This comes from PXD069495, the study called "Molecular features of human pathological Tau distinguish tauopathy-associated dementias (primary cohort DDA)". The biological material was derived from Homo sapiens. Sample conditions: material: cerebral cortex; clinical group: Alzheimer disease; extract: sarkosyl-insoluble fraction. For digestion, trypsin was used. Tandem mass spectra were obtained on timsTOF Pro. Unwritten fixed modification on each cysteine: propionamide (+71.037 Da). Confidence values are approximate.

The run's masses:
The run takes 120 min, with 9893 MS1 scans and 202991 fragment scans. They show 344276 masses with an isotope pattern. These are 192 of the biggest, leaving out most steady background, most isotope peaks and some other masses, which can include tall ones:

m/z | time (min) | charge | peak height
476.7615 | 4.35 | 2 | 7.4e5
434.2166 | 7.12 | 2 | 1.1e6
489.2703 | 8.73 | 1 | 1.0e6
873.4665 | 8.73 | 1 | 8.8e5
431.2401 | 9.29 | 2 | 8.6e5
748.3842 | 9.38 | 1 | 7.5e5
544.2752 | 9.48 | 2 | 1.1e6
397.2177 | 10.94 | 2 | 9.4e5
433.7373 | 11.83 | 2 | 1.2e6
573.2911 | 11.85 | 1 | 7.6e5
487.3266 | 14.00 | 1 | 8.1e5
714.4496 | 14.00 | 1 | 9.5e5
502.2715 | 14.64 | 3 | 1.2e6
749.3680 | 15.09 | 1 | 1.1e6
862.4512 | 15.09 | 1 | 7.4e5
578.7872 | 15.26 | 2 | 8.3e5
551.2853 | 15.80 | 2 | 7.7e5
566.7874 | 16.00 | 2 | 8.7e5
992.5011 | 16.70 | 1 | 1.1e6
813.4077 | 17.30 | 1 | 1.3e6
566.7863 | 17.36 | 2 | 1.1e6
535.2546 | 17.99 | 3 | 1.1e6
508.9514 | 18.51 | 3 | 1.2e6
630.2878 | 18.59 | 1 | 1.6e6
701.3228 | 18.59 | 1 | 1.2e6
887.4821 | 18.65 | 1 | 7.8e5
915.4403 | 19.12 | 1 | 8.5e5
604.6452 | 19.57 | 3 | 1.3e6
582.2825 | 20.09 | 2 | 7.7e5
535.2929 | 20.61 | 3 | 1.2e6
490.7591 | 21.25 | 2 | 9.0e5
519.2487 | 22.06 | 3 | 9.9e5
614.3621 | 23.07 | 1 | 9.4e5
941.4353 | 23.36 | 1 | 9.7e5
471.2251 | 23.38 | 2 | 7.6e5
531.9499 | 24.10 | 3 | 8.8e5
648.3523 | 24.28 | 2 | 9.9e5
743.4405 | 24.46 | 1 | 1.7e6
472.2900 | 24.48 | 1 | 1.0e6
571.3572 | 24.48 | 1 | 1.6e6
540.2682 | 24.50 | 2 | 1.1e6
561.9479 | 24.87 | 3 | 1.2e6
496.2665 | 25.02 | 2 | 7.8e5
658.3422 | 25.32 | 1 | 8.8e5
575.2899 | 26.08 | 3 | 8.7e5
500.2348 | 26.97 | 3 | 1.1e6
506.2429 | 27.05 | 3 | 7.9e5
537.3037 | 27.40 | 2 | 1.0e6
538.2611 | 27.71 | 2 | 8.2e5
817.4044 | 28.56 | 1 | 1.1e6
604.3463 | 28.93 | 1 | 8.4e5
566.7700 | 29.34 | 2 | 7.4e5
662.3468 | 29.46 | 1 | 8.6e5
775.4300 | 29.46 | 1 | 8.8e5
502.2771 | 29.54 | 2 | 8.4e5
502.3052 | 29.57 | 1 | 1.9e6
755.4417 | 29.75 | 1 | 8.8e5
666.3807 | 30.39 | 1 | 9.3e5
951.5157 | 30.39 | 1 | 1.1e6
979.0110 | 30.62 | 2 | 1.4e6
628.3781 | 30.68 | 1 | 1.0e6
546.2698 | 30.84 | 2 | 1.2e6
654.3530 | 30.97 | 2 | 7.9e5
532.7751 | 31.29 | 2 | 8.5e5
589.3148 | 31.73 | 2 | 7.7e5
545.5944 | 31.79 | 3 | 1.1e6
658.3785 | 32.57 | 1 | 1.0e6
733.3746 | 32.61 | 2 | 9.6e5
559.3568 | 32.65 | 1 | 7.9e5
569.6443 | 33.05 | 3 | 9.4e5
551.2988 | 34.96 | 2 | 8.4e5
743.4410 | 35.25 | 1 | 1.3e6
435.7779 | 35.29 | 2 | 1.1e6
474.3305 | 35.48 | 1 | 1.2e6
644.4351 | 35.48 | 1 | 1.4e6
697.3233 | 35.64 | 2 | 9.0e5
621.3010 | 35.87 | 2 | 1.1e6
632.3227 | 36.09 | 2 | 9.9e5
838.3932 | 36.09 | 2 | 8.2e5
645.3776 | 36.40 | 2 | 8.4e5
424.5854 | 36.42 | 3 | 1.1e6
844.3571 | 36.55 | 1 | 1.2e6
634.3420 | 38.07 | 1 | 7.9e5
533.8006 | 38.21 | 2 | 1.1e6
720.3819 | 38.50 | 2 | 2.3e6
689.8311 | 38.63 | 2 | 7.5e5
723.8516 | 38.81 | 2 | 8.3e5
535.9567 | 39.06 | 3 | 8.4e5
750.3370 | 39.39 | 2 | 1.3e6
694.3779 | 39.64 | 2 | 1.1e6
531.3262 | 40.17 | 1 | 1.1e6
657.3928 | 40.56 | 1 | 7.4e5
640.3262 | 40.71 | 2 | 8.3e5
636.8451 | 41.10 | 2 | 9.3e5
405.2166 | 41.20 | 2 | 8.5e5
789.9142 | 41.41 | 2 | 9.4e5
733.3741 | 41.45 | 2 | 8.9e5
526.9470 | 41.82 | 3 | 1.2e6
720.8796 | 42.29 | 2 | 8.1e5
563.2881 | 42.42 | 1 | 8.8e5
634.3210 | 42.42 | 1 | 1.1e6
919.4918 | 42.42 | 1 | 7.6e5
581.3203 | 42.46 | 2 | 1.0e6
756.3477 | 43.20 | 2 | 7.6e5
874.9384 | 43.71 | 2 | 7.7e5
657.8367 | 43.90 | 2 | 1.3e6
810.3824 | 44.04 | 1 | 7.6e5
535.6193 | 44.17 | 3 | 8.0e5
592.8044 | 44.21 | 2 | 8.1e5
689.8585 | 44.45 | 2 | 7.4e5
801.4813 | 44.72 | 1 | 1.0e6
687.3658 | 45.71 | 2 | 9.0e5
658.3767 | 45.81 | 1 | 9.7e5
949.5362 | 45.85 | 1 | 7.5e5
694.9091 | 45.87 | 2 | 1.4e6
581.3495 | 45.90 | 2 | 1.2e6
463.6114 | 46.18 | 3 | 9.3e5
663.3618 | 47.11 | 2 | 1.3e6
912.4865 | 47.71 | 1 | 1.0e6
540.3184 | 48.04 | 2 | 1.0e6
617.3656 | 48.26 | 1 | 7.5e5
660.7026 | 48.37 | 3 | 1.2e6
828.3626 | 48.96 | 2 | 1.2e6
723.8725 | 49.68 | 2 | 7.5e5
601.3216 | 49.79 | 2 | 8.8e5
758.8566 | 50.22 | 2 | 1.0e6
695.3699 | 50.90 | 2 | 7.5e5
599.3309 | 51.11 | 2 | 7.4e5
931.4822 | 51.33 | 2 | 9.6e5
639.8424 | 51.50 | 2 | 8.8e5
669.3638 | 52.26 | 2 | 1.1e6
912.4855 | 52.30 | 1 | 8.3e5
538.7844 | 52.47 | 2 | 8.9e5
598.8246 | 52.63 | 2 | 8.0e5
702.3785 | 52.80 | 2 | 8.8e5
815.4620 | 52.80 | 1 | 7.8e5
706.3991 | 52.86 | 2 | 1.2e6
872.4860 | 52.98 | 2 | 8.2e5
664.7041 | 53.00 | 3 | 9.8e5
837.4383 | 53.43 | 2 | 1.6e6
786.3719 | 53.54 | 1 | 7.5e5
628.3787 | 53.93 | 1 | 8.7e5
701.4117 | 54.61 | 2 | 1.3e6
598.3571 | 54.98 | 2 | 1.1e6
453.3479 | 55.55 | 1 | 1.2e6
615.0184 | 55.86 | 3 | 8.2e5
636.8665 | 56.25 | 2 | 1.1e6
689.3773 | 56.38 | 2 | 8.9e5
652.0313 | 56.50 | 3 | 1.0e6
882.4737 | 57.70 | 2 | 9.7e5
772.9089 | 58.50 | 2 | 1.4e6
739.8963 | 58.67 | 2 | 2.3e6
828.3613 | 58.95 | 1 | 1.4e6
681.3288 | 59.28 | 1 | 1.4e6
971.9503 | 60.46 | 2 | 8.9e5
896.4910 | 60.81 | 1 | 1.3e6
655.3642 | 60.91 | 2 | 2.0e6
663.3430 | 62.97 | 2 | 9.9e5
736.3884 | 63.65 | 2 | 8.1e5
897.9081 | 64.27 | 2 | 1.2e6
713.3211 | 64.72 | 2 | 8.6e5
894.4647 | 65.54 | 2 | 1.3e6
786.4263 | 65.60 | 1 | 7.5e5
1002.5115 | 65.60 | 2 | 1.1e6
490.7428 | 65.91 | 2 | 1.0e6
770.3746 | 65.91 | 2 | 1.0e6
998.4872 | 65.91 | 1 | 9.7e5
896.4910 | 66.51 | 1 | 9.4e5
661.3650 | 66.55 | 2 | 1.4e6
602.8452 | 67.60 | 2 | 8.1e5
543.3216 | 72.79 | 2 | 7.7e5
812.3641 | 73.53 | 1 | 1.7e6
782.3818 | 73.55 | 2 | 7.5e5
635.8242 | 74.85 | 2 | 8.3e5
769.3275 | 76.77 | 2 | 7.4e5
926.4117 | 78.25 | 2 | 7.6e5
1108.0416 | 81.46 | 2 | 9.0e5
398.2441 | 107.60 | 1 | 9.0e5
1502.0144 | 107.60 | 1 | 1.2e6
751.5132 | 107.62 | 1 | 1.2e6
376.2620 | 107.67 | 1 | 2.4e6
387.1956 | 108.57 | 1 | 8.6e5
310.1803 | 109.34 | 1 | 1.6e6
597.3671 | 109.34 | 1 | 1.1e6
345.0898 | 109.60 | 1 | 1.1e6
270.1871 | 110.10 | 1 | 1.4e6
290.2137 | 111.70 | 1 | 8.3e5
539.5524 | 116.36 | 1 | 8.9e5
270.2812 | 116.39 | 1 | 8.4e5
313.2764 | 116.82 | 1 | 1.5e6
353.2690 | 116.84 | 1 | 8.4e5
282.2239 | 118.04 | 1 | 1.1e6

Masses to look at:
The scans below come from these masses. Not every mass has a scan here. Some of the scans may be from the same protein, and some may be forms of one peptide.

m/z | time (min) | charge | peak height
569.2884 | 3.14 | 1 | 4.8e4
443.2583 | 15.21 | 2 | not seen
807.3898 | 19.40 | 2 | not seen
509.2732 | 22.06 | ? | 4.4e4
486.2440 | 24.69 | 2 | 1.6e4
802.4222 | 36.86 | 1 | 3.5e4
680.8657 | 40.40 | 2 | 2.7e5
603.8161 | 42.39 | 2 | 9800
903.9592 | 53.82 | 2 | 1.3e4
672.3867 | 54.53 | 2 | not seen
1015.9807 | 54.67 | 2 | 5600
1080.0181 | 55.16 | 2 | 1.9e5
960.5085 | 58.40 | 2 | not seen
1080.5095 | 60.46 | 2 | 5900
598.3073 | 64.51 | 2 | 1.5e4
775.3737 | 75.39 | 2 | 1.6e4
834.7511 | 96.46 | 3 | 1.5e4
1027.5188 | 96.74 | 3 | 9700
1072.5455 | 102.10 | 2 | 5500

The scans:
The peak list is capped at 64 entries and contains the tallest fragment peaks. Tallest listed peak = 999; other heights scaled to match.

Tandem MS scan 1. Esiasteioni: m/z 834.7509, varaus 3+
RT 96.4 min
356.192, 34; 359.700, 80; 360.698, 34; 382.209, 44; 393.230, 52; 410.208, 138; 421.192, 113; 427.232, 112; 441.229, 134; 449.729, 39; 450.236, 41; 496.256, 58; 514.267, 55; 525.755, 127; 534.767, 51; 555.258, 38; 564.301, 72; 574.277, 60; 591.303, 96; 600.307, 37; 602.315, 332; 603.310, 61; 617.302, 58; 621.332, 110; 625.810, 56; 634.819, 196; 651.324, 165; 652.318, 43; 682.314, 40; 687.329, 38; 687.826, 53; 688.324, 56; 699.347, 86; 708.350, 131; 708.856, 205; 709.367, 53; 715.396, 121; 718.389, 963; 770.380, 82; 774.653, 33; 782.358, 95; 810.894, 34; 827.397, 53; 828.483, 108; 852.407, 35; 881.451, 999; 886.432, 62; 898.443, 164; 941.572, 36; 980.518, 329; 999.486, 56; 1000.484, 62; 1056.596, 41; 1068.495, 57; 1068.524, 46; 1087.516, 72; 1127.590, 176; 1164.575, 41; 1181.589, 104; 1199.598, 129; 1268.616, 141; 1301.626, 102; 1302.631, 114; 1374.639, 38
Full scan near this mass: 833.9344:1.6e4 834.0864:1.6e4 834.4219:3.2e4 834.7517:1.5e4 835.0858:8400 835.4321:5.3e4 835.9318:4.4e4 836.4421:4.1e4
Rank 1: no reliable match

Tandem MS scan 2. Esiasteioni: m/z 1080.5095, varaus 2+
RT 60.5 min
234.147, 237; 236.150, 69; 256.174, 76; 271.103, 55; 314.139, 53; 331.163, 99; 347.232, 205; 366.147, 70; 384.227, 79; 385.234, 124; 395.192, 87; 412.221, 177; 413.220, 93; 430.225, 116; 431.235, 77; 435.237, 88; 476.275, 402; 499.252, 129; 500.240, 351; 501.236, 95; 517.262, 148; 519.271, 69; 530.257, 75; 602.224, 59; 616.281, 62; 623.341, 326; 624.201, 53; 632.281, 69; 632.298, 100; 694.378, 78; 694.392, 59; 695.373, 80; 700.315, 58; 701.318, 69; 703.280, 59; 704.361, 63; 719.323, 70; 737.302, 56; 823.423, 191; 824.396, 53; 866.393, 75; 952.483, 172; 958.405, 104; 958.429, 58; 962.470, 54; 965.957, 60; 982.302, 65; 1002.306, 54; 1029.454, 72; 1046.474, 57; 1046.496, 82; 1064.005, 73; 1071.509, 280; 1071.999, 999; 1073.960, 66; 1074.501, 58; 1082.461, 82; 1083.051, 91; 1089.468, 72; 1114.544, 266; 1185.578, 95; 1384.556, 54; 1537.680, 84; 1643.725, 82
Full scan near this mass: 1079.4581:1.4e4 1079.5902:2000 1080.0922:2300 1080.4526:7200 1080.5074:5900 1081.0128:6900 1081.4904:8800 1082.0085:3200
Rank 1: QTTVSN[Deamidated]SQQAYQEAFEISK - probable; or QTTVSNSQ[Deamidated]QAYQEAFEISK - unlikely
Source protein: 14-3-3 protein beta/alpha (YWHAB, P31946)
Marked peaks (first sequence): 234.147 -> y_2; 314.139 -> b_3-NH3; 331.163 -> b_3; 347.232 -> y_3; 412.221 -> b_4-H2O; 430.225 -> b_4; 476.275 -> y_4; 499.252 -> b_5-H2O; 500.240 -> b_5-NH3; 517.262 -> b_5; 623.341 -> y_5; 632.281 -> b_6; 694.378 -> y_6; 701.318 -> b_7-H2O; 719.323 -> b_7; 823.423 -> y_7; 958.405 -> b_9-NH3; 965.957 -> y_17++; 1029.454 -> b_10-NH3; 1046.474 -> b_10; 1071.509 -> precursor-H2O++; 1071.999 -> precursor-NH3++; 1114.544 -> y_9; 1185.578 -> y_10; 1537.680 -> b_14

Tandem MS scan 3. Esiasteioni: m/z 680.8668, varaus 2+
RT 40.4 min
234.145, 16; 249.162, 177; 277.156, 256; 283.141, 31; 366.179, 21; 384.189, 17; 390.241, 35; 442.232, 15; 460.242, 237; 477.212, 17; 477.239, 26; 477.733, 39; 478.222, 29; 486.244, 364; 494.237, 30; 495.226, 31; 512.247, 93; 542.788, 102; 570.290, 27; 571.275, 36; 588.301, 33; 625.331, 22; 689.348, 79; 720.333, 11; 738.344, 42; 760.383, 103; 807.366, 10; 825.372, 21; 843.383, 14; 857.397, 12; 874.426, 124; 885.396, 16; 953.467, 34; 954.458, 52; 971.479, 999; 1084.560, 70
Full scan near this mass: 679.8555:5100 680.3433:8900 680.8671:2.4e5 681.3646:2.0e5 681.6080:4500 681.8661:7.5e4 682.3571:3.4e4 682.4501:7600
Rank 1: YLIPNATQPESK - confident
Source protein: 14-3-3 protein beta/alpha (YWHAB, P31946)
Marked peaks: 234.145 -> y_2; 249.162 -> a_2; 277.156 -> b_2; 283.141 -> internal-PNA; 384.189 -> internal-PNAT; 390.241 -> b_3; 442.232 -> y_4-H2O; 460.242 -> y_4; 477.239 -> y_9-H2O++; 477.733 -> y_9-NH3++; 486.244 -> y_9++; 512.247 -> internal-PNATQ; 542.788 -> y_10++; 570.290 -> y_5-H2O; 571.275 -> y_5-NH3; 588.301 -> y_5; 689.348 -> y_6; 760.383 -> y_7; 857.397 -> y_8-NH3; 874.426 -> y_8; 953.467 -> y_9-H2O; 954.458 -> y_9-NH3; 971.479 -> y_9; 1084.560 -> y_10

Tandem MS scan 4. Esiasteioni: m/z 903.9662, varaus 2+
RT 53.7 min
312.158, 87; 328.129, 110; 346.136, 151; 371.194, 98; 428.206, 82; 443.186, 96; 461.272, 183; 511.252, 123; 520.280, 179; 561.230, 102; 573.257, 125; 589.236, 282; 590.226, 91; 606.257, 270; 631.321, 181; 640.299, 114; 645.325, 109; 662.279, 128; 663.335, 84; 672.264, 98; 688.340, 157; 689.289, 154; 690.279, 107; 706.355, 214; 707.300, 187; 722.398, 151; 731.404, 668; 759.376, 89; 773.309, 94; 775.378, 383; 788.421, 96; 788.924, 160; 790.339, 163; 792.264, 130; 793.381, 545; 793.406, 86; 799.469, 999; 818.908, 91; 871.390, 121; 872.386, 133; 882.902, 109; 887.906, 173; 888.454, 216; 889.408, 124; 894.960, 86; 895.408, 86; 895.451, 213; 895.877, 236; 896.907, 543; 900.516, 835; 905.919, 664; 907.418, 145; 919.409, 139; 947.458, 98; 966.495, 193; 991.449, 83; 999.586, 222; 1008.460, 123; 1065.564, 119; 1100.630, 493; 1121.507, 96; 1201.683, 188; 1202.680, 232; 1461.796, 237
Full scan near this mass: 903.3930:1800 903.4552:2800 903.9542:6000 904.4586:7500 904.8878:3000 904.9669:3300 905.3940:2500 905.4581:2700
Rank 1: SGSNPYTTVTPQIINSK - confident
Source protein: Alpha-actinin-4 (ACTN4, O43707)
Marked peaks: 328.129 -> b_4-H2O; 346.136 -> b_4; 443.186 -> b_5; 461.272 -> y_4; 606.257 -> b_6; 663.335 -> internal-PYTTVT; 689.289 -> b_7-H2O; 690.279 -> b_7-NH3; 707.300 -> b_7; 722.398 -> y_13-H2O++; 731.404 -> y_13++; 788.421 -> y_14++; 788.924 -> y_14++ M+1; 790.339 -> b_8-H2O; 799.469 -> y_7; 889.408 -> b_9-H2O; 894.960 -> precursor-H2O++; 895.451 -> precursor-NH3++; 900.516 -> y_8; 907.418 -> b_9; 999.586 -> y_9; 1008.460 -> b_10; 1100.630 -> y_10; 1201.683 -> y_11; 1202.680 -> y_11 M+1; 1461.796 -> y_13

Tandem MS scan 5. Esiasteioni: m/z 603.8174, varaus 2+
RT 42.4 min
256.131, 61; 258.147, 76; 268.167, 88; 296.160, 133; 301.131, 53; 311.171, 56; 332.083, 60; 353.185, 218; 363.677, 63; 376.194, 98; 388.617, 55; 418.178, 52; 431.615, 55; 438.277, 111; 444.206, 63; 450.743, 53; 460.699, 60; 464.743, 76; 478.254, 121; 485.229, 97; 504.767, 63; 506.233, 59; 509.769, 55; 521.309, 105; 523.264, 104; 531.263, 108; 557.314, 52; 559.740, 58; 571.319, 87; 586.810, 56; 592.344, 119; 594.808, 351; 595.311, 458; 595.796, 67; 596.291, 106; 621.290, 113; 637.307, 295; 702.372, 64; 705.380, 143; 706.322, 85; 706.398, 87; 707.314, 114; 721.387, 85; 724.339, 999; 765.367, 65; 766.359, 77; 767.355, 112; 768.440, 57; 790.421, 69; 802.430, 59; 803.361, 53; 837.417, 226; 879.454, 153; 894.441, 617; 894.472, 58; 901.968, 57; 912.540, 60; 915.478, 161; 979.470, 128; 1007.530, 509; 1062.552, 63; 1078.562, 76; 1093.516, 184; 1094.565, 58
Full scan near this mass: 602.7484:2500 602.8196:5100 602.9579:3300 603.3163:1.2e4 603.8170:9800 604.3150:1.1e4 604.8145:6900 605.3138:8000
Rank 1: QALGLSNFNSR - confident
Source protein: Aldo-keto reductase family 1 member A1 (AKR1A1, P14550)
Marked peaks: 258.147 -> internal-GLS; 296.160 -> b_3-NH3; 353.185 -> b_4-NH3; 376.194 -> y_3; 506.233 -> y_4-NH3; 523.264 -> y_4; 531.263 -> y_10-NH3++; 594.808 -> precursor-H2O++; 595.311 -> precursor-NH3++; 637.307 -> y_5; 706.322 -> y_6-H2O; 707.314 -> y_6-NH3; 724.339 -> y_6; 837.417 -> y_7; 894.441 -> y_8; 1007.530 -> y_9; 1078.562 -> y_10

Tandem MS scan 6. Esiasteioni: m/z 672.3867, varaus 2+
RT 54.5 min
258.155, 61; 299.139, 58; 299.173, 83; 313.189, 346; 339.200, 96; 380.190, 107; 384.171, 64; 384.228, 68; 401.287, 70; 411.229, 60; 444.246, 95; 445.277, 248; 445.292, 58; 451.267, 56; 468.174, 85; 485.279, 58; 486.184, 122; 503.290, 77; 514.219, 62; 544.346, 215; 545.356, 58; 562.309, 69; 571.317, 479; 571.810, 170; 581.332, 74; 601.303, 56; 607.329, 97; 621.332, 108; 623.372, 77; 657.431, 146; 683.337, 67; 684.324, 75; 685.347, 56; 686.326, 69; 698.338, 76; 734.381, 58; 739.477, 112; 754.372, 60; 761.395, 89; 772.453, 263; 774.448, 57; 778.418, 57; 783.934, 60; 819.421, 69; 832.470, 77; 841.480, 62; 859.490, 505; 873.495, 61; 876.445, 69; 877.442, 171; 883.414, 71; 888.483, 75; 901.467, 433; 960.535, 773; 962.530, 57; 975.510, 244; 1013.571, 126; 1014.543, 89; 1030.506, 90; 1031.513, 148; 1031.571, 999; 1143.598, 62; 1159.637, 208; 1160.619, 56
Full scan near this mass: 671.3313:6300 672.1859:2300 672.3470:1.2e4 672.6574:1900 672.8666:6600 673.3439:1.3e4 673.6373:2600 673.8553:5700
Rank 1: LAQATSDLVNAIK - confident
Source protein: Talin-1 (TLN1, Q9Y490)
Marked peaks: 299.173 -> internal-NAI; 313.189 -> b_3; 384.228 -> b_4; 445.277 -> y_4; 485.279 -> b_5; 544.346 -> y_5; 571.317 -> y_11-H2O++; 571.810 -> y_11-NH3++; 607.329 -> y_12-NH3++; 657.431 -> y_6; 772.453 -> y_7; 841.480 -> y_8-H2O; 859.490 -> y_8; 960.535 -> y_9; 1013.571 -> y_10-H2O; 1014.543 -> y_10-NH3; 1031.571 -> y_10; 1159.637 -> y_11

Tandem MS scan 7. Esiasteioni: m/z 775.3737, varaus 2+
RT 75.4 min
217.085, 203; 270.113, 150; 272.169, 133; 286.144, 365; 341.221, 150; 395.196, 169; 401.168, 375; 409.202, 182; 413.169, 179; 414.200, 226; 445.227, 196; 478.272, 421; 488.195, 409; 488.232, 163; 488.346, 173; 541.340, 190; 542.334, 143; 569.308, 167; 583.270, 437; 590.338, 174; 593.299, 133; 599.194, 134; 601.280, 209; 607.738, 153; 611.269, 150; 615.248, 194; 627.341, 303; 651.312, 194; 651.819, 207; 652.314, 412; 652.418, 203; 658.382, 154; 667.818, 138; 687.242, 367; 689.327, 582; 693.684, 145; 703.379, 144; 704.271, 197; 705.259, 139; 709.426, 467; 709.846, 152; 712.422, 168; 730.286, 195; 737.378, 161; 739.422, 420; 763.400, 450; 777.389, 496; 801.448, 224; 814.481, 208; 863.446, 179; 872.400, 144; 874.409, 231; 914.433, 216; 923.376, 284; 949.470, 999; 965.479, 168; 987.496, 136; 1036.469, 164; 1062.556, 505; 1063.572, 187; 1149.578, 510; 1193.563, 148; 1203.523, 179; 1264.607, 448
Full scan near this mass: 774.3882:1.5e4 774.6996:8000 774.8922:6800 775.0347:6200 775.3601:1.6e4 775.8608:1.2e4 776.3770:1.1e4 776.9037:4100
Rank 1: DAVDSLGEAVDMSIK - confident
Source protein: BLOC-1-related complex subunit 6 (BORCS6, Q96GS4)
Marked peaks: 286.144 -> b_3; 401.168 -> b_4; 478.272 -> y_4; 488.195 -> b_5; 583.270 -> b_6-H2O; 593.299 -> y_5; 601.280 -> b_6; 763.400 -> y_7; 949.470 -> y_9; 1062.556 -> y_10; 1149.578 -> y_11; 1203.523 -> b_12; 1264.607 -> y_12

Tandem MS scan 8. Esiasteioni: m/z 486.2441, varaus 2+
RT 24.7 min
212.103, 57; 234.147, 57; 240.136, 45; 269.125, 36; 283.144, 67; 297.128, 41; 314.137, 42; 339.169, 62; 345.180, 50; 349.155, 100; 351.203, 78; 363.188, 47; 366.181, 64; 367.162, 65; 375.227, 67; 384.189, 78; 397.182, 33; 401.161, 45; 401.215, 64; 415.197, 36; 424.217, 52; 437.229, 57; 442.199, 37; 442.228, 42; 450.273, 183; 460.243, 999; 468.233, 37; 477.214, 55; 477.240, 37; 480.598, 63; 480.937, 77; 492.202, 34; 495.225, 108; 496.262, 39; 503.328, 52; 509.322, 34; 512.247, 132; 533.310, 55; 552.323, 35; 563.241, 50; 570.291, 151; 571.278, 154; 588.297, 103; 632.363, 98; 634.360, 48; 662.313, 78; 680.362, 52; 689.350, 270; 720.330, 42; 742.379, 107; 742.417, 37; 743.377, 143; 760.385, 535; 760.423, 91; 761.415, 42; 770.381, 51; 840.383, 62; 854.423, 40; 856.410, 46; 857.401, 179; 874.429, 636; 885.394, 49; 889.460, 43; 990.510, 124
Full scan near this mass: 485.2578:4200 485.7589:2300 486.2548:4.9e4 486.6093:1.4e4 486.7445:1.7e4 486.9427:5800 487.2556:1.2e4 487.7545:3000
Against scan 3, the neutral mass is about 389.25 Da lighter. Recurring here: that scan's y_2, y_4, y_5, y_6, y_7 and y_8.
Rank 1: PNATQPESK - confident
Source protein: 14-3-3 protein beta/alpha (YWHAB, P31946)
Marked peaks: 212.103 -> b_2; 234.147 -> y_2; 283.144 -> b_3; 314.137 -> internal-PES; 345.180 -> y_6++; 363.188 -> y_3; 366.181 -> b_4-H2O; 367.162 -> b_4-NH3; 384.189 -> b_4; 415.197 -> internal-NATQ; 442.228 -> y_4-H2O; 460.243 -> y_4; 477.240 -> precursor-H2O++; 495.225 -> b_5-NH3; 512.247 -> b_5; 570.291 -> y_5-H2O; 571.278 -> y_5-NH3; 588.297 -> y_5; 689.350 -> y_6; 720.330 -> b_7-H2O; 742.379 -> y_7-H2O; 760.385 -> y_7; 856.410 -> y_8-H2O; 857.401 -> y_8-NH3; 874.429 -> y_8

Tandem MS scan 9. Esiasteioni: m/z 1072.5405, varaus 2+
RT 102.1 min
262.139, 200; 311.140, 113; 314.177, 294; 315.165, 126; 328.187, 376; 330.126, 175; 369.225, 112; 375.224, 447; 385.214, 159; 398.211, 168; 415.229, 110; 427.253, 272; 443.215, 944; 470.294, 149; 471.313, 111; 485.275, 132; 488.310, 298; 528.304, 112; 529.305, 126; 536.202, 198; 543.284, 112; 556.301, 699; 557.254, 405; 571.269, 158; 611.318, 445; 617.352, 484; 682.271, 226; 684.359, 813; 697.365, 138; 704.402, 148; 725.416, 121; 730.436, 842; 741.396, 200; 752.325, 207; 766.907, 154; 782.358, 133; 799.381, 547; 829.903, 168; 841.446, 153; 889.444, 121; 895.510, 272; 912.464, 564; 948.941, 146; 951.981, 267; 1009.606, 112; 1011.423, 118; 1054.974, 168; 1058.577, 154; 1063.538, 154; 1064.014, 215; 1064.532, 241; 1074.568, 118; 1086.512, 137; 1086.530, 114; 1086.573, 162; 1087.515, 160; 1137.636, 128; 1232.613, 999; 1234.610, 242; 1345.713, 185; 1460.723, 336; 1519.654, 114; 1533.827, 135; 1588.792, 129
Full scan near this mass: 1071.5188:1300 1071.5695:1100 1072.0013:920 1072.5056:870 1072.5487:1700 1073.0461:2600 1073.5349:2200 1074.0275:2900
Rank 1: IEAELQDICNDVLELLDK - confident
Source protein: 14-3-3 protein beta/alpha (YWHAB, P31946)
Marked peaks: 262.139 -> y_2; 314.177 -> b_3; 328.187 -> internal-DVL; 375.224 -> y_3; 443.215 -> b_4; 470.294 -> y_4-H2O; 488.310 -> y_4; 528.304 -> a_5; 556.301 -> b_5; 617.352 -> y_5; 684.359 -> b_6; 730.436 -> y_6; 782.358 -> b_7-NH3; 799.381 -> b_7; 912.464 -> b_8; 1058.577 -> y_9; 1063.538 -> precursor-H2O++; 1064.014 -> precursor-NH3++; 1086.512 -> b_9; 1087.515 -> b_9 M+1; 1232.613 -> y_10; 1345.713 -> y_11; 1460.723 -> y_12; 1588.792 -> y_13

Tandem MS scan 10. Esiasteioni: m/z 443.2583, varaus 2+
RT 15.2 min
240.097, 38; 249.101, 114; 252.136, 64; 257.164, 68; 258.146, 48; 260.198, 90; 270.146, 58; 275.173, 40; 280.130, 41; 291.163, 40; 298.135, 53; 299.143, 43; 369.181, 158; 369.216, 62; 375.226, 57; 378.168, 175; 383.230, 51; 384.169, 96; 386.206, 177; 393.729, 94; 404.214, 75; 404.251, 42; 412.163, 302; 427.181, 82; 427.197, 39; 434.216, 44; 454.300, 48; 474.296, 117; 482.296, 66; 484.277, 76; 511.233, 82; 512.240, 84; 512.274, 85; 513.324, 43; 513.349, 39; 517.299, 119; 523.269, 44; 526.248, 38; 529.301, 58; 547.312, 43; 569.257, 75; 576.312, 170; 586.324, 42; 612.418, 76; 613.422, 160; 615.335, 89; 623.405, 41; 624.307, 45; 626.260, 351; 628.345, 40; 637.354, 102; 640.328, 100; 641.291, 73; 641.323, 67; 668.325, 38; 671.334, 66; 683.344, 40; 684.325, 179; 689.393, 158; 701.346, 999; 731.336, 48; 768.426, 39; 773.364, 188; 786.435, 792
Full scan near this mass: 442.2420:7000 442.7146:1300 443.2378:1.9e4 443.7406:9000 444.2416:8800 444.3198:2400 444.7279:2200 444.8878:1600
Rank 1: VISS[Dehydrated]IEQK - likely; or VIS[Dehydrated]SIEQK - unlikely
Source protein: 14-3-3 protein beta/alpha (YWHAB, P31946) (or a close relative)
Marked peaks (first sequence): 252.136 -> internal-ISS[Dehydrated]-H2O; 257.164 -> y_2-H2O; 258.146 -> y_2-NH3; 270.146 -> internal-ISS[Dehydrated]; 275.173 -> y_2; 369.216 -> b_4; 383.230 -> internal-ISS[Dehydrated]I; 386.206 -> y_3-H2O; 393.729 -> y_7++; 404.214 -> y_3; 482.296 -> b_5; 517.299 -> y_4; 586.324 -> y_5; 768.426 -> y_7-H2O; 786.435 -> y_7

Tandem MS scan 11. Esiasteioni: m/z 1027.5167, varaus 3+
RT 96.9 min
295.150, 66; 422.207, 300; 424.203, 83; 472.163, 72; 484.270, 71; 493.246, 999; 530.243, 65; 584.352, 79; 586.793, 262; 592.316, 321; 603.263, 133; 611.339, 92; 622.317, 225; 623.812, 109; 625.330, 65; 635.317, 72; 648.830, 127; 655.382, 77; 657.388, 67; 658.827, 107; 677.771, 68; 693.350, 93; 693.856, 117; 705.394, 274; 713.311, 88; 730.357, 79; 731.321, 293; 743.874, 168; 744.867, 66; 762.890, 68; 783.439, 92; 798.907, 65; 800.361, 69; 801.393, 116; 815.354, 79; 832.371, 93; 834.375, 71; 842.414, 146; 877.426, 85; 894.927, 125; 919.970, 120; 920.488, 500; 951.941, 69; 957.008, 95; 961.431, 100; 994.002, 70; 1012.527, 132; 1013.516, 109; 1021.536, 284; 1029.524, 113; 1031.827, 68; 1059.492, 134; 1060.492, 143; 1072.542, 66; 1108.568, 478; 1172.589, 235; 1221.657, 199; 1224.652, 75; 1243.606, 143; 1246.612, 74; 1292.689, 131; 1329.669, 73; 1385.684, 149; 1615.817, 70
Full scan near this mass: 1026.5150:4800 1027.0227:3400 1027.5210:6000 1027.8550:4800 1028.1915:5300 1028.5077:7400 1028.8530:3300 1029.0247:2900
Rank 1: TEDSGLQTQVIAAATQCALSTSQLVACTK - confident
Source protein: Talin-1 (TLN1, Q9Y490)
Marked peaks: 422.207 -> y_3; 472.163 -> b_5-H2O; 493.246 -> y_4; 592.316 -> y_5; 603.263 -> b_6; 611.339 -> y_11++; 705.394 -> y_6; 713.311 -> b_7-H2O; 731.321 -> b_7; 815.354 -> b_8-NH3; 832.371 -> b_8; 920.488 -> y_8; 1021.536 -> y_9; 1059.492 -> b_10; 1060.492 -> b_10 M+1; 1108.568 -> y_10; 1172.589 -> b_11; 1221.657 -> y_11; 1243.606 -> b_12; 1292.689 -> y_12; 1385.684 -> b_14

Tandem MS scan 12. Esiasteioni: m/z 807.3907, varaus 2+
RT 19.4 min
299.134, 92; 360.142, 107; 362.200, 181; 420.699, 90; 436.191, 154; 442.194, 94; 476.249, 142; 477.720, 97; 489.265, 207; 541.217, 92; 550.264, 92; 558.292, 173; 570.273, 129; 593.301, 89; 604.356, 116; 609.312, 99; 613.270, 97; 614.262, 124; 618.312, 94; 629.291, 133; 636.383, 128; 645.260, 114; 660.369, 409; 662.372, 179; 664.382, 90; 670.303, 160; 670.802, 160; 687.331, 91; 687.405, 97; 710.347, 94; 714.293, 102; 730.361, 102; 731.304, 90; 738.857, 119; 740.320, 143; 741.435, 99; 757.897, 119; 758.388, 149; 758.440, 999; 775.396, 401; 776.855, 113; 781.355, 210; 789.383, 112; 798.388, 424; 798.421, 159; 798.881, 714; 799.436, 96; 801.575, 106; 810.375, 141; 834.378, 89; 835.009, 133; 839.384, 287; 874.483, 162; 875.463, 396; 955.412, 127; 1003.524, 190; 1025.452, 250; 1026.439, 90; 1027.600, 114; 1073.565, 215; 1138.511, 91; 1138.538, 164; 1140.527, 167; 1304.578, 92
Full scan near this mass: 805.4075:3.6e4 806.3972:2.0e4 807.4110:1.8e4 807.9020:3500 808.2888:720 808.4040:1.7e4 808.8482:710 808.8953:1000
Rank 1: HGTCAAQVDALNSQK - confident
Source protein: Ribonuclease T2 (RNASET2, O00584)
Marked peaks: 362.200 -> y_3; 476.249 -> y_4; 541.217 -> b_5; 660.369 -> y_6; 670.303 -> b_13++; 670.802 -> b_13++ M+1; 710.347 -> y_13++; 738.857 -> y_14++; 740.320 -> b_7; 775.396 -> y_7; 798.388 -> precursor-H2O++; 798.881 -> precursor-NH3++; 839.384 -> b_8; 1025.452 -> b_10; 1073.565 -> y_10; 1138.538 -> b_11

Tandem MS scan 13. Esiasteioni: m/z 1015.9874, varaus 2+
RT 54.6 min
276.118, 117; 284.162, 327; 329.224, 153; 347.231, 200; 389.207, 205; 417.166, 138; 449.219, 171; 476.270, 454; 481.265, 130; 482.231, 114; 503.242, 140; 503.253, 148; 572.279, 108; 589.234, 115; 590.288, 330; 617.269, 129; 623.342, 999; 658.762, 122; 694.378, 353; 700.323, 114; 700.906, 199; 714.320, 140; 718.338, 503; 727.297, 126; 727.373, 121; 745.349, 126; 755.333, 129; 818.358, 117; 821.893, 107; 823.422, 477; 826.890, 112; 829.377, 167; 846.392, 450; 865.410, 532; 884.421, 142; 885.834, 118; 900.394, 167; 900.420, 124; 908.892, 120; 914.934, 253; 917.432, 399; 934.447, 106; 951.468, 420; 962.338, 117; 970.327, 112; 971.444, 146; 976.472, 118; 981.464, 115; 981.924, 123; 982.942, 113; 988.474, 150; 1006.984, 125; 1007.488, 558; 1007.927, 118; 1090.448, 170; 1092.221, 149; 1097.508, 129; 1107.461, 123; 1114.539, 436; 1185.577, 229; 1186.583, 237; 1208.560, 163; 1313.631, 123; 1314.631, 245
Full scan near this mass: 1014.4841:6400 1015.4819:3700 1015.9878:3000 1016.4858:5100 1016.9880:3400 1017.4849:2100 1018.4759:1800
Compared with scan 2, this peptide measures about 129.04 Da lighter. Shared peaks include scan 2's y_3, y_4, y_5, y_6, y_7, y_9 and y_10. Moved by the same mass: that scan's b_6 to 503.242 (b_5 here), b_7 to 590.288 (b_6 here), b_10 to 917.432 (b_9 here).
Rank 1: TTVSNSQQAYQEAFEISK - confident
Source protein: 14-3-3 protein beta/alpha (YWHAB, P31946)
Marked peaks: 284.162 -> b_3-H2O; 329.224 -> y_3-H2O; 347.231 -> y_3; 389.207 -> b_4; 476.270 -> y_4; 503.242 -> b_5; 572.279 -> b_6-H2O; 590.288 -> b_6; 623.342 -> y_5; 694.378 -> y_6; 700.323 -> b_7-H2O; 718.338 -> b_7; 821.893 -> y_14++; 823.422 -> y_7; 829.377 -> b_8-NH3; 846.392 -> b_8; 865.410 -> y_15++; 900.394 -> b_9-NH3; 914.934 -> y_16++; 917.432 -> b_9; 934.447 -> y_8-NH3; 951.468 -> y_8; 1006.984 -> precursor-H2O++; 1007.488 -> precursor-NH3++; 1097.508 -> y_9-NH3; 1114.539 -> y_9; 1185.577 -> y_10; 1186.583 -> y_10 M+1; 1208.560 -> b_11; 1313.631 -> y_11

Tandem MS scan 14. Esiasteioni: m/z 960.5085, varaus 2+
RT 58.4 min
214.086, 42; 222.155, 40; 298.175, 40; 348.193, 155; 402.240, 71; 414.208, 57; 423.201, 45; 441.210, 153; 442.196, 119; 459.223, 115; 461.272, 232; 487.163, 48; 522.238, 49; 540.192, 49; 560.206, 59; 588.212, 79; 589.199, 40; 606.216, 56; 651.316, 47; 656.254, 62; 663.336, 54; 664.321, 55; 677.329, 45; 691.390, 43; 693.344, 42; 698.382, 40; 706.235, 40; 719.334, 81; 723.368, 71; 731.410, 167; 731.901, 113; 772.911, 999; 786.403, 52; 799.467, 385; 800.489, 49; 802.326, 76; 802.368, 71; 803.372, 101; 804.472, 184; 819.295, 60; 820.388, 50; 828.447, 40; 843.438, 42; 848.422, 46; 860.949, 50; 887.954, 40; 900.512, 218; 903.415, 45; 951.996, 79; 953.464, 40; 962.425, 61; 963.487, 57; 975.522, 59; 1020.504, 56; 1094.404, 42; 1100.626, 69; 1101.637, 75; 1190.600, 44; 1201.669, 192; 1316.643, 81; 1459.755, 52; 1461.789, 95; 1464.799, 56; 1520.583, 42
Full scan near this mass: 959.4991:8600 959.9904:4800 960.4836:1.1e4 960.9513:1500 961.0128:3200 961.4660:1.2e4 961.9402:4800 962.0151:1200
Relative to scan 4, this peptide measures about 113.08 Da heavier. Shared peaks include that scan's y_4, y_7, y_8, y_10, y_11, y_13 and y_13++. Shifted by that mass: that scan's b_4 to 459.223 (b_5 here), b_6 to 719.334 (b_7 here), b_7 to 820.388 (b_8 here), b_9 to 1020.504 (b_10 here).
Rank 1: LSGSNPYTTVTPQIINSK - probable
Source protein: Alpha-actinin-4 (ACTN4, O43707)
Marked peaks: 298.175 -> internal-VTP; 348.193 -> y_3; 441.210 -> b_5-H2O; 442.196 -> b_5-NH3; 459.223 -> b_5; 461.272 -> y_4; 663.336 -> internal-PYTTVT; 719.334 -> b_7; 731.410 -> y_13++; 799.467 -> y_7; 802.368 -> b_8-H2O; 803.372 -> b_8-NH3; 820.388 -> b_8; 900.512 -> y_8; 903.415 -> b_9-H2O; 951.996 -> precursor-NH3++; 1020.504 -> b_10; 1100.626 -> y_10; 1101.637 -> y_10 M+1; 1201.669 -> y_11; 1459.755 -> b_14; 1461.789 -> y_13

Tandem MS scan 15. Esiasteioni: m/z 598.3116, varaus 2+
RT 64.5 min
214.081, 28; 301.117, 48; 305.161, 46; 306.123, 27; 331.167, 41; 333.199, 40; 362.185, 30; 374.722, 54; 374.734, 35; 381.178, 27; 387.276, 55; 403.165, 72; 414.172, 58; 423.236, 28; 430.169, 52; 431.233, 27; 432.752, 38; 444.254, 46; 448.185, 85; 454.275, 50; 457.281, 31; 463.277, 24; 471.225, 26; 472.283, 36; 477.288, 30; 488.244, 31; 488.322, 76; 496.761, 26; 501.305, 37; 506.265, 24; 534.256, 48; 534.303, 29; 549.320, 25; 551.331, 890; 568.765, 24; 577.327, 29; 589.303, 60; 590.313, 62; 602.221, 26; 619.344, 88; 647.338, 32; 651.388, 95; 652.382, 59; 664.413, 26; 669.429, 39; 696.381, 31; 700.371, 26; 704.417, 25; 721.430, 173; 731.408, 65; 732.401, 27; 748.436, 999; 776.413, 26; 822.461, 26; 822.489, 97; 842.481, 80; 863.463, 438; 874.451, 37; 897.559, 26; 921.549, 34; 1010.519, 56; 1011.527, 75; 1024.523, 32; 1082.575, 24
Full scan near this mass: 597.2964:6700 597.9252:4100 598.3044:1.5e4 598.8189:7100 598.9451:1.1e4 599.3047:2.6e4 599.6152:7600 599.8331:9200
Rank 1: GGAFDPYTLVR - confident
Source protein: Synaptogyrin-1 (SYNGR1, O43759)
Marked peaks: 374.722 -> y_6++; 387.276 -> y_3; 423.236 -> y_7-H2O++; 430.169 -> b_5-H2O; 448.185 -> b_5; 488.322 -> y_4; 496.761 -> y_8-H2O++; 589.303 -> precursor-H2O++; 651.388 -> y_5; 731.408 -> y_6-NH3; 748.436 -> y_6; 863.463 -> y_7; 1010.519 -> y_8

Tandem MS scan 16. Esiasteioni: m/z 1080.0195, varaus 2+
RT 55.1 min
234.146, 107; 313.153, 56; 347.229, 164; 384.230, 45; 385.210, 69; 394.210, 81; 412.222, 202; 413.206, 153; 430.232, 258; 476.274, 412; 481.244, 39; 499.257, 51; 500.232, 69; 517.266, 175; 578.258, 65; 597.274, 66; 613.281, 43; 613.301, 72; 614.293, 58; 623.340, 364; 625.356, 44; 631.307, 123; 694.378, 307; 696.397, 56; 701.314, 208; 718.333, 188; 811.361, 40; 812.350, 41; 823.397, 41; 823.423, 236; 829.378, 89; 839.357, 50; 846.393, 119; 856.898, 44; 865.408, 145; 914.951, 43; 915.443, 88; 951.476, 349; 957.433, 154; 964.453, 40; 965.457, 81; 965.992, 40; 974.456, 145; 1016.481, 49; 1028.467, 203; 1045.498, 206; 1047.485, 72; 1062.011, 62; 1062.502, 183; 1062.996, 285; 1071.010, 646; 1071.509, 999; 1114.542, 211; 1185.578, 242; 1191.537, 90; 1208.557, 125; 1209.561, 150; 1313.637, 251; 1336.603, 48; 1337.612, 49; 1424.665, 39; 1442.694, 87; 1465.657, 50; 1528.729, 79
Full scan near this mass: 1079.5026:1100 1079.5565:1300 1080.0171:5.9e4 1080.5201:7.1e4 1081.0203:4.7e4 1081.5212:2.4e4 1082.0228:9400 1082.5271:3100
Relative to scan 2, the neutral mass is about 0.98 Da lighter. Shared peaks include that scan's y_2, y_3, y_4, y_5, y_6, y_7, y_9 and y_10. Shifted by that mass, divided by the ion's charge: scan 2's b_6 to 631.307, b_7 to 718.333, b_10 to 1045.498, y_17++ to 965.457.
Rank 1: QTTVSNSQQAYQEAFEISK - confident
Source protein: 14-3-3 protein beta/alpha (YWHAB, P31946)
Marked peaks: 234.146 -> y_2; 313.153 -> b_3-H2O; 347.229 -> y_3; 412.222 -> b_4-H2O; 413.206 -> b_4-NH3; 430.232 -> b_4; 476.274 -> y_4; 499.257 -> b_5-H2O; 500.232 -> b_5-NH3; 517.266 -> b_5; 613.301 -> b_6-H2O; 623.340 -> y_5; 631.307 -> b_6; 694.378 -> y_6; 701.314 -> b_7-NH3; 718.333 -> b_7; 823.423 -> y_7; 829.378 -> b_8-NH3; 846.393 -> b_8; 856.898 -> y_15-NH3++; 865.408 -> y_15++; 914.951 -> y_16++; 951.476 -> y_8; 957.433 -> b_9-NH3; 965.457 -> y_17++; 974.456 -> b_9; 1028.467 -> b_10-NH3; 1045.498 -> b_10; 1071.010 -> precursor-H2O++; 1071.509 -> precursor-NH3++; 1114.542 -> y_9; 1185.578 -> y_10; 1191.537 -> b_11-NH3; 1208.557 -> b_11; 1209.561 -> b_11 M+1; 1313.637 -> y_11; 1336.603 -> b_12; 1337.612 -> b_12 M+1; 1424.665 -> y_12-NH3; 1465.657 -> b_13; 1528.729 -> y_13

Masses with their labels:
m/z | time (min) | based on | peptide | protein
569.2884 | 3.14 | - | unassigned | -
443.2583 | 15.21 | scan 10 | VISS[Dehydrated]IEQK (site uncertain) | YWHAB (or a close relative)
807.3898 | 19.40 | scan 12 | HGTCAAQVDALNSQK | RNASET2
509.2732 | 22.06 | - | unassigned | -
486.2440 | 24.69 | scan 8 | PNATQPESK | YWHAB
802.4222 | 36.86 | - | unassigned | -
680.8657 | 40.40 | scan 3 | YLIPNATQPESK | YWHAB
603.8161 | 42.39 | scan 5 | QALGLSNFNSR | AKR1A1
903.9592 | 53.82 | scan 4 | SGSNPYTTVTPQIINSK | ACTN4
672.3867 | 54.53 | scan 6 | LAQATSDLVNAIK | TLN1
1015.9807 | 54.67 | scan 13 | TTVSNSQQAYQEAFEISK | YWHAB
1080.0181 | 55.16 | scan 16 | QTTVSNSQQAYQEAFEISK | YWHAB
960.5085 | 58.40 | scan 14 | LSGSNPYTTVTPQIINSK | ACTN4
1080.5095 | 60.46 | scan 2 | QTTVSN[Deamidated]SQQAYQEAFEISK (site uncertain) | YWHAB
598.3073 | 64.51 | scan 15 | GGAFDPYTLVR | SYNGR1
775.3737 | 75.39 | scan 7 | DAVDSLGEAVDMSIK | BORCS6
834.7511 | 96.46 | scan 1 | unassigned | -
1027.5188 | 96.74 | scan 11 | TEDSGLQTQVIAAATQCALSTSQLVACTK | TLN1
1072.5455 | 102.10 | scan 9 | IEAELQDICNDVLELLDK | YWHAB

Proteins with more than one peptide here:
- Scans 2, 3, 8, 9, 10, 13 and 16: 6 peptides of 14-3-3 protein beta/alpha (YWHAB, P31946). These scans cover residues 63-70, 88-117 and 141-159 of its 246 residues. 1 of the peptides could also come from a close relative.
- Scans 4 and 14: 2 peptides of Alpha-actinin-4 (ACTN4, O43707). These scans cover residues 605-622 of its 911 residues.
- Scans 6 and 11: 2 peptides of Talin-1 (TLN1, Q9Y490). These scans cover residues 693-721 and 829-841 of its 2541 residues.